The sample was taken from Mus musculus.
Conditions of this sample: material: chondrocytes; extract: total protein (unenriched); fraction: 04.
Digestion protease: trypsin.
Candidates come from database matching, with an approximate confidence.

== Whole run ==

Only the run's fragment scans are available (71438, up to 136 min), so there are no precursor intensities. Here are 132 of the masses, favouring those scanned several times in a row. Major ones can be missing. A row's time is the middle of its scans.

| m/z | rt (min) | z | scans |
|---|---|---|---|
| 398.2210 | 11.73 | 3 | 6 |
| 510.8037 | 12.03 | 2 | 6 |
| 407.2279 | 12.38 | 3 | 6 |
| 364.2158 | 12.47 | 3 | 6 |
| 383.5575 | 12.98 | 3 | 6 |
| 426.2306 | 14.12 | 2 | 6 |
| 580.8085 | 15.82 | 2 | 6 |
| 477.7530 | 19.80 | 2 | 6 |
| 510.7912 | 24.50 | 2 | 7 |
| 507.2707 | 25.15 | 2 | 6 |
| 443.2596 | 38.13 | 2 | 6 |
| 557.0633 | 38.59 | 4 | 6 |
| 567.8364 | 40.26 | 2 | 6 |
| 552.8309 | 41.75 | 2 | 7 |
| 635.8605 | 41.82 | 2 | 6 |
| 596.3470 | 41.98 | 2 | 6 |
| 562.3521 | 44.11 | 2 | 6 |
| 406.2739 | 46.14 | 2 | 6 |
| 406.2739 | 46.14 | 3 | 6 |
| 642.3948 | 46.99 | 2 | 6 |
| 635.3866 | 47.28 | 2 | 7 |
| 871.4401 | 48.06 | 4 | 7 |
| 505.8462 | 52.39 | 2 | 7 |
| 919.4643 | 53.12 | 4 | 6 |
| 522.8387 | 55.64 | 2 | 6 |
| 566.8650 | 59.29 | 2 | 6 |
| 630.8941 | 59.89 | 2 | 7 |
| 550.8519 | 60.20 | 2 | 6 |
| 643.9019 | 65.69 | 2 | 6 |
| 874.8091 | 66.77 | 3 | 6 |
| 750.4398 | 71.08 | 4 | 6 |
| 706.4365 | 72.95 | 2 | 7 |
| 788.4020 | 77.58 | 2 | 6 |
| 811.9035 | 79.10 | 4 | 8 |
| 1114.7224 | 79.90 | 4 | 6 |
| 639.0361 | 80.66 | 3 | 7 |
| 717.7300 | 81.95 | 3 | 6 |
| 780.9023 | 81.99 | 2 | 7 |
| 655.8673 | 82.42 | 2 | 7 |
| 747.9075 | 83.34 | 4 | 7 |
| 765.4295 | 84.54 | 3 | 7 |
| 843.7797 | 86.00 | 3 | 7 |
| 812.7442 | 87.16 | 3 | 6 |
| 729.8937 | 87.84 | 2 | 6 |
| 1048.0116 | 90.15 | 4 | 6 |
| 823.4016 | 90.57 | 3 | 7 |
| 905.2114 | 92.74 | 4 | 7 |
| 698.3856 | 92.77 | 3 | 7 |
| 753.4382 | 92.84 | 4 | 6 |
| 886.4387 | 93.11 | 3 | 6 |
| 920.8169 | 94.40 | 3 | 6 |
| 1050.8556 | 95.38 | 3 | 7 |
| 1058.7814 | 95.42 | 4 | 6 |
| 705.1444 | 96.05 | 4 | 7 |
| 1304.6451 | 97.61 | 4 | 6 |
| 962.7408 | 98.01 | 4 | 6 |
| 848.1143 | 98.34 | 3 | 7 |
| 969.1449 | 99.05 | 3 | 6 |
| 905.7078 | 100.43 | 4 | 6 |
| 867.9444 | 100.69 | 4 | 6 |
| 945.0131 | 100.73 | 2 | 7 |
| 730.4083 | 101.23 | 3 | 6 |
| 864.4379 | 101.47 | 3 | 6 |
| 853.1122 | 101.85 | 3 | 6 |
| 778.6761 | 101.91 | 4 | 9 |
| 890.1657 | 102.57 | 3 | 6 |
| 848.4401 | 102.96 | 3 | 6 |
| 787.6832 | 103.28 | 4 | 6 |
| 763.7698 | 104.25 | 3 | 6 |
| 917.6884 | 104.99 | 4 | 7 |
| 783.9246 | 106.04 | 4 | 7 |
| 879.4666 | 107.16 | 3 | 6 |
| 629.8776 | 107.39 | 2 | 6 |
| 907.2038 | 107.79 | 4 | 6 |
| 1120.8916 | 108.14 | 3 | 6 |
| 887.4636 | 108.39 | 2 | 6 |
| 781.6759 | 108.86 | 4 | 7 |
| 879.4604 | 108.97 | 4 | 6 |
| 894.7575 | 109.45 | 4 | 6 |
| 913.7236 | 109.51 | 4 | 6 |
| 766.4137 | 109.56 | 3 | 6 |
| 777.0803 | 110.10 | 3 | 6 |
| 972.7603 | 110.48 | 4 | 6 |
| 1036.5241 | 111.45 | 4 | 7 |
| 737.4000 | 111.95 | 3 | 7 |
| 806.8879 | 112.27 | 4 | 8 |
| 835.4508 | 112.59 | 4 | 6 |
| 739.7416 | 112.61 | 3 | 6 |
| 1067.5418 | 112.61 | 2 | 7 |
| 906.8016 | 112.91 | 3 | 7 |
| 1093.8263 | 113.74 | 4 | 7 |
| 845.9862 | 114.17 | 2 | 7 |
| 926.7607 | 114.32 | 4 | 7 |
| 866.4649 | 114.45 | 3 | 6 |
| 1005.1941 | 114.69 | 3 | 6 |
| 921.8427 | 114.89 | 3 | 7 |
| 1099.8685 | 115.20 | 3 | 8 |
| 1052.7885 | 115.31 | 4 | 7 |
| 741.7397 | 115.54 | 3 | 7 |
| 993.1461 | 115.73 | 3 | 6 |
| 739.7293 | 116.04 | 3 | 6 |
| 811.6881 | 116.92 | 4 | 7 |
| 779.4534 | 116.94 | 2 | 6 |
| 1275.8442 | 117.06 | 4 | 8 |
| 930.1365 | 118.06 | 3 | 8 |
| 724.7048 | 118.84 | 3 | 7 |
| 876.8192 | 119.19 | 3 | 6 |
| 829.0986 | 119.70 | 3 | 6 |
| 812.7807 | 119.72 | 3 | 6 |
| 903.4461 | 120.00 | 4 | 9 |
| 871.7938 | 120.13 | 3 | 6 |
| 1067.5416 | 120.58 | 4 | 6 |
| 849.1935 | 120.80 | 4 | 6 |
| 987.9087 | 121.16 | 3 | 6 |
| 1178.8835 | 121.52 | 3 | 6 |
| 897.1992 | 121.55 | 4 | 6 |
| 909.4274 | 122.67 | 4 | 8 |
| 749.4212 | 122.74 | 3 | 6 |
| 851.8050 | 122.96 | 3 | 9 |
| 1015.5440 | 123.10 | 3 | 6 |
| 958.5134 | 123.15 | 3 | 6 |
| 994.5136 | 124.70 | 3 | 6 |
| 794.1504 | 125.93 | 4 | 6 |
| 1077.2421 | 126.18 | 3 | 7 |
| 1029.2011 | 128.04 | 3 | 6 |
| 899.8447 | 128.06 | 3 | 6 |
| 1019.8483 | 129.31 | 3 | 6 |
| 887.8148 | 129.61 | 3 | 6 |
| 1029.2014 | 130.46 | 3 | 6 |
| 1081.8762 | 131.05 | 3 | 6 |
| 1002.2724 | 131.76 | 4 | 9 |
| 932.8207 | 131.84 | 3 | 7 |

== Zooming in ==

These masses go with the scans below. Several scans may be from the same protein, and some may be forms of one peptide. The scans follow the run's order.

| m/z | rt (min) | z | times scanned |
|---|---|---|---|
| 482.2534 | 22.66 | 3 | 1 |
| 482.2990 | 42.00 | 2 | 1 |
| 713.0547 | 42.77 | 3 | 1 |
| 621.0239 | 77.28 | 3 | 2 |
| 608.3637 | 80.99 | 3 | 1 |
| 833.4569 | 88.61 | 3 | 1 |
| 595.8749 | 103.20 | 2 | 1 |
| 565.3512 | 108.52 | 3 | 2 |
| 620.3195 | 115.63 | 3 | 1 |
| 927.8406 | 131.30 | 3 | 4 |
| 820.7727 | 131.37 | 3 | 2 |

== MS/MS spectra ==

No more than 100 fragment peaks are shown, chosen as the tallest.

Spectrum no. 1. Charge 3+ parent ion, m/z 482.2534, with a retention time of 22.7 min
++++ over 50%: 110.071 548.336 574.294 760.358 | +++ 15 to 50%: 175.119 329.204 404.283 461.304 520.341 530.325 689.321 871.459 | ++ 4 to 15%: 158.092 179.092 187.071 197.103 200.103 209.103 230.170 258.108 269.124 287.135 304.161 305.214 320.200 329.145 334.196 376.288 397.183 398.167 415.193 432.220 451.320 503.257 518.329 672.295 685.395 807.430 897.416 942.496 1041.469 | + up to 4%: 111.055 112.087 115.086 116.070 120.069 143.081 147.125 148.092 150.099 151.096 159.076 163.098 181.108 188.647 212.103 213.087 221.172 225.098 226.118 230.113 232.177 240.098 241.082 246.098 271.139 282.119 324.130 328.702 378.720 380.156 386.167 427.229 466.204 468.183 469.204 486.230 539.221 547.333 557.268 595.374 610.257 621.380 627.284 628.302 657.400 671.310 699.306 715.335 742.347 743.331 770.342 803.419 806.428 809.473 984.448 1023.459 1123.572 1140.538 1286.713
What each peak is:
Imm-H 110.071
b3 548.336
y5 574.294
y7 760.358
y6 689.321
b2 461.304
y1 175.119
a3 520.341
b3-H2O 530.325
b6 871.459
b1 404.283
y10 1041.469
b4 685.395
int. QE 258.108
y8 897.416
y4 503.257
whole tag 305.214
y1-NH3 158.092
a1 376.288
y3-NH3 415.193
int. AD 187.071
b7 942.496
int. AQE 329.145
int. HA 209.103
int. AQ 200.103
y2 304.161
int. SH-CO 197.103
y2-NH3 287.135
y3 432.220
y6-NH3 672.295
b4-H2O++ 334.196
y9 984.448
int. SH 225.098
int. GSH 282.119
int. HA-CO 181.108
y5-NH3 557.268
int. HAD 324.130
b5++ 378.720
Imm-R-NH3 112.087
int. AA-CO 115.086
y4-NH3 486.230
int. QE-H2O 240.098
b6-H2O++ 427.229
int. AD-CO 159.076
int. AAQ 271.139
int. DAAQ 386.167
b9-H2O 1123.572
y10-H2O 1023.459
y7-NH3 743.331
y6-H2O 671.310
y7-H2O 742.347
int. AA 143.081
int. QE-CO 230.113
a4 657.400
Best match: (tmtpro)-VGSHADAAQER (99%)
From: Caveolae-associated protein 3 (Cavin3, Q91VJ2)

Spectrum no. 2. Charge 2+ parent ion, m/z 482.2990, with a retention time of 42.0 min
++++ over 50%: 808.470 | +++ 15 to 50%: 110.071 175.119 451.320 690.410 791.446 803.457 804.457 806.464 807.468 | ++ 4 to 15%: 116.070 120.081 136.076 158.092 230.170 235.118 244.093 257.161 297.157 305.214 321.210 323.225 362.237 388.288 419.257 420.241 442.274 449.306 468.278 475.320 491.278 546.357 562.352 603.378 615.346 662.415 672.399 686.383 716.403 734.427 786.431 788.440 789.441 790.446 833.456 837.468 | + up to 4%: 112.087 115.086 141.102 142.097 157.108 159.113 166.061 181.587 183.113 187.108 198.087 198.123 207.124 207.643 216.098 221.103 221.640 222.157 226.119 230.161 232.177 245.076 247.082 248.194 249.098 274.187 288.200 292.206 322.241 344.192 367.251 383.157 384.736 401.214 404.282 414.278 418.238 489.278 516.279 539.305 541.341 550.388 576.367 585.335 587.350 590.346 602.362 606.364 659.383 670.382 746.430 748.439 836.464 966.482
What each peak is:
y1 175.119
b5 690.410
whole tag 305.214
b4 603.378
b2 475.320
y1-NH3 158.092
b1 362.237
b3 546.357
b5-H2O 672.399
y2-NH3 257.161
a5 662.415
y4-NH3 401.214
y4 418.238
y5 489.278
Imm-R-NH3 112.087
y2 274.187
y1-H2O 157.108
y3-NH3 344.192
y6-NH3 585.335
y6 602.362
Best match: (tmtpro)-GLAGSVR (99%)
From: Caveolae-associated protein 3 (Cavin3, Q91VJ2) (or a close relative)

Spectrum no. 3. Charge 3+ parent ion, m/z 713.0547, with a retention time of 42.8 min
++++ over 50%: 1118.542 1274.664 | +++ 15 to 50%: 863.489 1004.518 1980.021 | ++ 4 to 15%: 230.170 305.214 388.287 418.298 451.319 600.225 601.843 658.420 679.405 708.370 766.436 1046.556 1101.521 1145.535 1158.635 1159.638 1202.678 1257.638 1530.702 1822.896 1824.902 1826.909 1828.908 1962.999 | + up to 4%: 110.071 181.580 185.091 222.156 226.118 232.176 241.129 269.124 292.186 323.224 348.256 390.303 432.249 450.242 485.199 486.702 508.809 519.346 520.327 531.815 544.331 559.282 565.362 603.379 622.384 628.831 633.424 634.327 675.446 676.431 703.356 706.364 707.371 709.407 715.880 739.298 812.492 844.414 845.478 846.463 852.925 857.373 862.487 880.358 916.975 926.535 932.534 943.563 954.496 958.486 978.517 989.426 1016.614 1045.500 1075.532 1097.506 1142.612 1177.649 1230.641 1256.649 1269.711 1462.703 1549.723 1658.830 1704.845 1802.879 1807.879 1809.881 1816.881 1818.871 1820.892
What each peak is:
b9 1274.664
y6 863.489
b8 1159.638
y1 451.319
whole tag 305.214
b1 418.298
b3-NH3 658.420
y4 679.405
int. PGNTDD 600.225
y5 766.436
b9-NH3 1257.638
b3 675.446
int. PGNTD 485.199
y3 622.384
int. PGN 269.124
a1 390.303
b2 519.346
y7 978.517
y6++ 432.249
y2 565.362
b5-NH3 812.492
y6-NH3 846.463
b9-H2O 1256.649
b8-NH3 1142.612
y8-H2O 1075.532
b6-NH3 926.535
y12 1462.703
b9-H2O++ 628.831
y6-H2O 845.478
b6 943.563
Best match: (tmtpro)-ITRPGNTDDPSGGNK(tmtpro) (99%)
From: Heterogeneous nuclear ribonucleoprotein L-like (Hnrnpll, Q921F4)

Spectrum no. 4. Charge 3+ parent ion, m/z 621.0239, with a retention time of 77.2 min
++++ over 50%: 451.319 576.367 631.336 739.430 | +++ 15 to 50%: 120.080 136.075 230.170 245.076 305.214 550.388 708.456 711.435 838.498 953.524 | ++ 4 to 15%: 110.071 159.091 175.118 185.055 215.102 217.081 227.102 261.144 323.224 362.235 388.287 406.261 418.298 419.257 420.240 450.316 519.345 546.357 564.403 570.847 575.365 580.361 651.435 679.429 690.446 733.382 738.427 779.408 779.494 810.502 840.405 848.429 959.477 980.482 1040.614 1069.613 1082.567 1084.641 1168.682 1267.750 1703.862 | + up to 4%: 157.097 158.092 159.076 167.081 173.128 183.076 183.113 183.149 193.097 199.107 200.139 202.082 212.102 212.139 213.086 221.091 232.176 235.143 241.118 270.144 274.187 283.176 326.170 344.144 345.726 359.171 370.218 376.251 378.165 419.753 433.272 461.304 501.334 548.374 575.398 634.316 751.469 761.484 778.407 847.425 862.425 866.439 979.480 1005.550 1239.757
What each peak is:
y1 451.319
b4 739.430
b3 576.367
b6 953.524
Imm-Y 136.075
y2 550.388
b5 838.498
a4 711.435
y4 708.456
int. DE 245.076
whole tag 305.214
b2 519.345
b1 406.261
int. VD 215.102
y4-H2O 690.446
y3 651.435
b7 1082.567
int. DE-CO 217.081
y5 779.494
a5 810.502
a3 548.374
y5-H2O 761.484
y4-H2O++ 345.726
int. YVD 378.165
int. VDE 344.144
int. GY-CO 193.097
int. GT 159.076
y7-H2O 1005.550
b2-H2O 501.334
int. GY 221.091
Best match: (tmtpro)-TLGYVDEAGTVK(tmtpro) (99%)
From: Superkiller complex protein 2 (Skic2, Q6NZR5)

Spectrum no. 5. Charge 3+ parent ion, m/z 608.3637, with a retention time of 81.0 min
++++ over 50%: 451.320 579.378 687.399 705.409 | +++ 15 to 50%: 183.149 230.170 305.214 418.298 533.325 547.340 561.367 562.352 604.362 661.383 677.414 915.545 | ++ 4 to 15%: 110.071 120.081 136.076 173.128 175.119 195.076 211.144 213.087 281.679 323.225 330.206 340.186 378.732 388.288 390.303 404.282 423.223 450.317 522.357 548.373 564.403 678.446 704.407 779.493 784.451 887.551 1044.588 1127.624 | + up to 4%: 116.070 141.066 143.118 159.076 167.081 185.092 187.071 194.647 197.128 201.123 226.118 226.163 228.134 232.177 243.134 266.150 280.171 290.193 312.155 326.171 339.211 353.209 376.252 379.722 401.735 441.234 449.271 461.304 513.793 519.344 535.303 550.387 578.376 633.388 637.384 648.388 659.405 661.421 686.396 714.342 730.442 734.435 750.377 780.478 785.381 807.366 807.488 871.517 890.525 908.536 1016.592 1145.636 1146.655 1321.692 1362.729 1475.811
What each peak is:
b4 705.409
y1 451.320
b4-H2O 687.399
y2 579.378
y2-NH3 562.352
b1 418.298
b3 604.362
whole tag 305.214
y2-H2O 561.367
int. PL-CO 183.149
a4 677.414
b6 915.545
b2 547.340
int. PL 211.144
int. PLE 340.186
b5-H2O 784.451
y3 678.446
b8-H2O 1127.624
b7 1044.588
y4 779.493
a1 390.303
int. TV-CO 173.128
y2-NH3++ 281.679
a6 887.551
y3-NH3 661.421
int. TV 201.123
int. GT 159.076
y5-H2O 890.525
int. TPLE 441.234
y5 908.536
int. VQ 228.134
y1++ 226.163
a2 519.344
int. LE 243.134
int. EG 187.071
int. GT-H2O 141.066
y2++ 290.193
a7 1016.592
b8 1145.636
Best match: (tmtpro)-IEGTPLETVQK(tmtpro) (99%)
From: NADH dehydrogenase [ubiquinone] 1 beta subcomplex subunit 3 (Ndufb3, Q9CQZ6)

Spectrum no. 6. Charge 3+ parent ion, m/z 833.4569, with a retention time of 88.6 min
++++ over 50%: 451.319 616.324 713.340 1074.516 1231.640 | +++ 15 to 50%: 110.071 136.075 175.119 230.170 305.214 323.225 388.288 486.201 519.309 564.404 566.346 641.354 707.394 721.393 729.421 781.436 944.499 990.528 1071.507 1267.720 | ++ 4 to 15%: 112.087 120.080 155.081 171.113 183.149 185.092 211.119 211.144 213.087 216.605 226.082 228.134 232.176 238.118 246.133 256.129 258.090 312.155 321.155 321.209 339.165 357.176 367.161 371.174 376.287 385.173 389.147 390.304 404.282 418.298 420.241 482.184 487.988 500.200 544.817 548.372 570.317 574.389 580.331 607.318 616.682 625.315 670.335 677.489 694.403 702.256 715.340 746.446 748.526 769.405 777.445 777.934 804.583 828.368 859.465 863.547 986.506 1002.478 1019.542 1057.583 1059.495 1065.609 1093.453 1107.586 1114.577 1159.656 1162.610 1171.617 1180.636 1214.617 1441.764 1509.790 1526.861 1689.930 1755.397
What each peak is:
y1 451.319
b8++ 616.324
b8 1231.640
whole tag 305.214
b2 519.309
Imm-Y 136.075
int. PC(cam)ID 486.201
y2 566.346
y14++ 990.528
y8 1267.720
b4-NH3 729.421
y5 944.499
b10++ 721.393
y4 781.436
b11++ 777.934
b1 404.282
b8-NH3 1214.617
a1 376.287
y6 1057.583
y3 694.403
b12++ 859.465
int. PC(cam)I 371.174
b4 746.446
b10 1441.764
b6-NH3 986.506
b8-H2O++ 607.318
int. C(cam)ID 389.147
Imm-R-NH3 112.087
Best match: (tmtpro)-VDARPC(cam)IDPLLYSQDK(tmtpro) (99%)
From: GDP-fucose protein O-fucosyltransferase 2 (Pofut2, Q8VHI3)

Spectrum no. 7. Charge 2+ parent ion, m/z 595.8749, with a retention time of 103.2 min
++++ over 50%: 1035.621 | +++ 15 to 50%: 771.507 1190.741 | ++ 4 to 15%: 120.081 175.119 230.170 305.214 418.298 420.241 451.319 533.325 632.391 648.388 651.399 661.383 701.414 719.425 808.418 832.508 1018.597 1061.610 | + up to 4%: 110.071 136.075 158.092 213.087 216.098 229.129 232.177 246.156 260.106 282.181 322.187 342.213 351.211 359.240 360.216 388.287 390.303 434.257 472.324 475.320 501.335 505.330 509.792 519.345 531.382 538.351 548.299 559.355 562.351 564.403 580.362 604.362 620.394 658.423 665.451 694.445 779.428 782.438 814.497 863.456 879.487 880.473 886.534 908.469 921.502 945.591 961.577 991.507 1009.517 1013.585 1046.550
What each peak is:
p 1190.741
y7 771.507
y1 175.119
b4 719.425
whole tag 305.214
b3 632.391
b4-H2O 701.414
b5 832.508
b1 420.241
b2 533.325
b5-H2O 814.497
y2-NH3 229.129
a2 505.330
y5 559.355
b6 945.591
y1-NH3 158.092
y6 658.423
y3-NH3 342.213
y2 246.156
y4 472.324
y3 359.240
Best match: (tmtpro)-DLVSLLAR (99%)
From: Alpha-L-iduronidase (Idua, P48441)
Apparently also in the isolation window: (tmtpro)-LTEMETMQSQLMAEK(tmtpro) (4+), giving y1 451.319, b2 519.345, y2 580.362, b3 648.388, y3 651.399, b4 779.428, y4 782.438, b5 908.469, b6 1009.517

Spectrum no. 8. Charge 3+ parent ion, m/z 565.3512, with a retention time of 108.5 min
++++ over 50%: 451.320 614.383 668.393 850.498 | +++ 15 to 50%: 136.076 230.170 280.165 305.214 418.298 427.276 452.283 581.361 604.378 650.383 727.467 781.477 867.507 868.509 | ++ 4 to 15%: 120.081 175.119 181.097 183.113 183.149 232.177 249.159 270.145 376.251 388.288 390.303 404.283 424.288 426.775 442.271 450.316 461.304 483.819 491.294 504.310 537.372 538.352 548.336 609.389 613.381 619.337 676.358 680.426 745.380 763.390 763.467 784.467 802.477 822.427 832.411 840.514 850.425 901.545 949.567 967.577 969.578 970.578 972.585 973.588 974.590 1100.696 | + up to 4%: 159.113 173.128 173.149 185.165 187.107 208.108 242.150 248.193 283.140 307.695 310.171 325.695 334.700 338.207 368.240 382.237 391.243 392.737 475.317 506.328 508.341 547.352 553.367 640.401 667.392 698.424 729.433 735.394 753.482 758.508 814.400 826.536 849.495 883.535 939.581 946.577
What each peak is:
y1 451.320
b5-H2O 850.498
y2 614.383
b3 668.393
b2 581.361
b5 868.509
b1 418.298
whole tag 305.214
y3 727.467
Imm-Y 136.076
b4 781.477
b3-H2O 650.383
y7-H2O++ 548.336
b6-H2O 949.567
b6 967.577
a1 390.303
b4-H2O 763.467
a5 840.514
a3 640.401
a4 753.482
y4 826.536
int. SV-CO 159.113
a2 553.367
a6 939.581
y2++ 307.695
int. SV 187.107
Best match: (tmtpro)-LYSLSVLYK(tmtpro) (99%)
From: Synaptobrevin homolog YKT6 (Ykt6, Q9CQW1)

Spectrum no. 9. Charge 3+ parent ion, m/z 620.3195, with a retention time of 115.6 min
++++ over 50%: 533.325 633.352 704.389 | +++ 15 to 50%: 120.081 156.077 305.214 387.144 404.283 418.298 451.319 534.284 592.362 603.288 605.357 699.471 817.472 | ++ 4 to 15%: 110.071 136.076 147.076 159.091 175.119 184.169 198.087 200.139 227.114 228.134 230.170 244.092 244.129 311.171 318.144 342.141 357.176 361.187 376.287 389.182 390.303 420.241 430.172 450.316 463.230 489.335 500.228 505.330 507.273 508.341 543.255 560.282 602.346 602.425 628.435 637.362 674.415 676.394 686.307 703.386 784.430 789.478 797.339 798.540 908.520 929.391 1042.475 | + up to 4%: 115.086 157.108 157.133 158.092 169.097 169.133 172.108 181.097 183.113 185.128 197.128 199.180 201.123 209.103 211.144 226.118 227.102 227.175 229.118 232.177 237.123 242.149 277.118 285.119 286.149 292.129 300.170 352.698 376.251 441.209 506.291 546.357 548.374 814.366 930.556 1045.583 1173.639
What each peak is:
b5 704.389
b4 633.352
b3 534.284
y3 387.144
y1 156.077
b6 817.472
whole tag 305.214
a4 605.357
y4 500.228
y2 227.114
b1 420.241
y7 929.391
y5 686.307
Imm-W 159.091
int. DQW 430.172
Imm-H 110.071
y6-NH3 797.339
a5 676.394
int. IDQW 543.255
int. IDQ 357.176
y8 1042.475
a6 789.478
int. GVA 228.134
a3 506.291
y2-H2O 209.103
y6 814.366
b8 1045.583
b7 930.556
b9 1173.639
Best match: (tmtpro)-DGGVAIIDQWIC(cam)AH (99%)
From: GDP-fucose protein O-fucosyltransferase 2 (Pofut2, Q8VHI3)

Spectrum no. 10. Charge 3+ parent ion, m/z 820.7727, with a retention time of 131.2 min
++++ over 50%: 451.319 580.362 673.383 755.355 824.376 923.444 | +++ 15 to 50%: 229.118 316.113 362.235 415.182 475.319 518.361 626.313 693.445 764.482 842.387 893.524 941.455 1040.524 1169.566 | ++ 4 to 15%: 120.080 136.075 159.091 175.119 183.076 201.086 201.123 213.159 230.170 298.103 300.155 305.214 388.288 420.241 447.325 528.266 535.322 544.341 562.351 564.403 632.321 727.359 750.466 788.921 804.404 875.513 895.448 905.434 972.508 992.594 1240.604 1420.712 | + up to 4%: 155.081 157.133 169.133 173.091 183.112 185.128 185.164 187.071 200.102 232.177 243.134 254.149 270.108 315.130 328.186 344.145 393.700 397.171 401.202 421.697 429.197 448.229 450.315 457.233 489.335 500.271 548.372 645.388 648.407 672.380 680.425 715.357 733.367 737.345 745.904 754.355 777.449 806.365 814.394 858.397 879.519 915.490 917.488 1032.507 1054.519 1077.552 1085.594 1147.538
What each peak is:
b4 755.355
y1 451.319
b6-H2O 923.444
b5-H2O 824.376
y2 580.362
b2 475.319
y3 693.445
b7 1040.524
int. VE 229.118
b5 842.387
y5 893.524
y4 764.482
int. VEAD 415.182
b3 626.313
int. EAD 316.113
b6 941.455
b1 362.235
b8 1169.566
int. EAD-H2O 298.103
int. VEA 300.155
y2-H2O 562.351
y6 992.594
int. VE-CO 201.123
whole tag 305.214
a4 727.359
y7-H2O++ 544.341
y5-H2O 875.513
b9 1240.604
int. EA-H2O 183.076
int. EA 201.086
int. LV 213.159
a2 447.325
int. AD 187.071
int. AL 185.128
int. LV-CO 185.164
a5 814.394
int. EADL 429.197
int. EA-CO 173.091
int. AL-CO 157.133
int. VVE 328.186
b4-H2O 737.345
int. LE 243.134
Best match: (tmtpro)-GLC(triox)ESVVEADLVEALEK(tmtpro) (90%)
From: Heterogeneous nuclear ribonucleoprotein L-like (Hnrnpll, Q921F4)

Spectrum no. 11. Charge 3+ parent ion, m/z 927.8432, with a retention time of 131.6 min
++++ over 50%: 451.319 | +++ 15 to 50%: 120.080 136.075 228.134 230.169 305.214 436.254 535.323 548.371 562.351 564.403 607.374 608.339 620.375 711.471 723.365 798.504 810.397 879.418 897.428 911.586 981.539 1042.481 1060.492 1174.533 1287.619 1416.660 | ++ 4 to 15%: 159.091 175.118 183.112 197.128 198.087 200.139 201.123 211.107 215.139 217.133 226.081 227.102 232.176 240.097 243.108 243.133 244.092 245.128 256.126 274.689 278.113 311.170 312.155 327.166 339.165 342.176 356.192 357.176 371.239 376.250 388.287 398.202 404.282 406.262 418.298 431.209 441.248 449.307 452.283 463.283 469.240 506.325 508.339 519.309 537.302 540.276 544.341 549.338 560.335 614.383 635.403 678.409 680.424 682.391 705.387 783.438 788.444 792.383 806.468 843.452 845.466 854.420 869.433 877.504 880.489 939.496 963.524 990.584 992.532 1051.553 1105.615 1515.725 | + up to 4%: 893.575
What each peak is:
y1 451.319
b6-H2O 879.418
y2 564.403
b6 897.428
Imm-Y 136.075
b9 1287.619
b8 1174.533
b4 723.365
y4 798.504
y5 911.586
b7 1060.492
Imm-F 120.080
b10 1416.660
whole tag 305.214
b5 810.397
b7-H2O 1042.481
int. NL 228.134
y3 711.471
b3 608.339
int. QN 243.108
int. NL-CO 200.139
int. YN 278.113
b2 537.302
int. LE 243.133
b1 406.262
b11 1515.725
b5-H2O 792.383
int. LS 201.123
int. LS-H2O 183.112
int. NLE-H2O 339.165
int. NLE 357.176
int. QNI 356.192
int. VQN 342.176
int. LE-CO 215.139
a6 869.433
y5-H2O 893.575
Best match: (tmtpro)-TMADSSYNLEVQNILSFLK(tmtpro) (90%)
From: Fermitin family homolog 2 (Fermt2, Q8CIB5)

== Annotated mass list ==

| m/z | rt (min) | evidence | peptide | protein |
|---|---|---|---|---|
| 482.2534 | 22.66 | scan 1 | (tmtpro)-VGSHADAAQER | Cavin3 |
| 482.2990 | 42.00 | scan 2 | (tmtpro)-GLAGSVR | Cavin3 (or a close relative) |
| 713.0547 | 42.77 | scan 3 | (tmtpro)-ITRPGNTDDPSGGNK(tmtpro) | Hnrnpll |
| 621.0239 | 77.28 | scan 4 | (tmtpro)-TLGYVDEAGTVK(tmtpro) | Skic2 |
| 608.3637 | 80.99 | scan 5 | (tmtpro)-IEGTPLETVQK(tmtpro) | Ndufb3 |
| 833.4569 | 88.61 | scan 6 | (tmtpro)-VDARPC(cam)IDPLLYSQDK(tmtpro) | Pofut2 |
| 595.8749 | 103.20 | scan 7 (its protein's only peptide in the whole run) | (tmtpro)-DLVSLLAR | Idua (rests on one peptide) |
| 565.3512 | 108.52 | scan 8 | (tmtpro)-LYSLSVLYK(tmtpro) | Ykt6 |
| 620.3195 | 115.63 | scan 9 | (tmtpro)-DGGVAIIDQWIC(cam)AH | Pofut2 |
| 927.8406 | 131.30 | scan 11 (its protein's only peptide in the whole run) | (tmtpro)-TMADSSYNLEVQNILSFLK(tmtpro) | Fermt2 (rests on one peptide) |
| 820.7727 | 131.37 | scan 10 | (tmtpro)-GLC(triox)ESVVEADLVEALEK(tmtpro) | Hnrnpll |

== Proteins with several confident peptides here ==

- Scans 1 and 2: 2 peptides of Caveolae-associated protein 3 (Cavin3, Q91VJ2). These scans cover residues 52-58 and 88-98 of its 260 residues. 1 of the peptides could also come from a close relative.
- Scans 3 and 10: 2 peptides of Heterogeneous nuclear ribonucleoprotein L-like (Hnrnpll, Q921F4). These scans cover residues 131-147 and 202-216 of its 591 residues.
- Scans 6 and 9: 2 peptides of GDP-fucose protein O-fucosyltransferase 2 (Pofut2, Q8VHI3). These scans cover residues 156-171 and 364-377 of its 429 residues.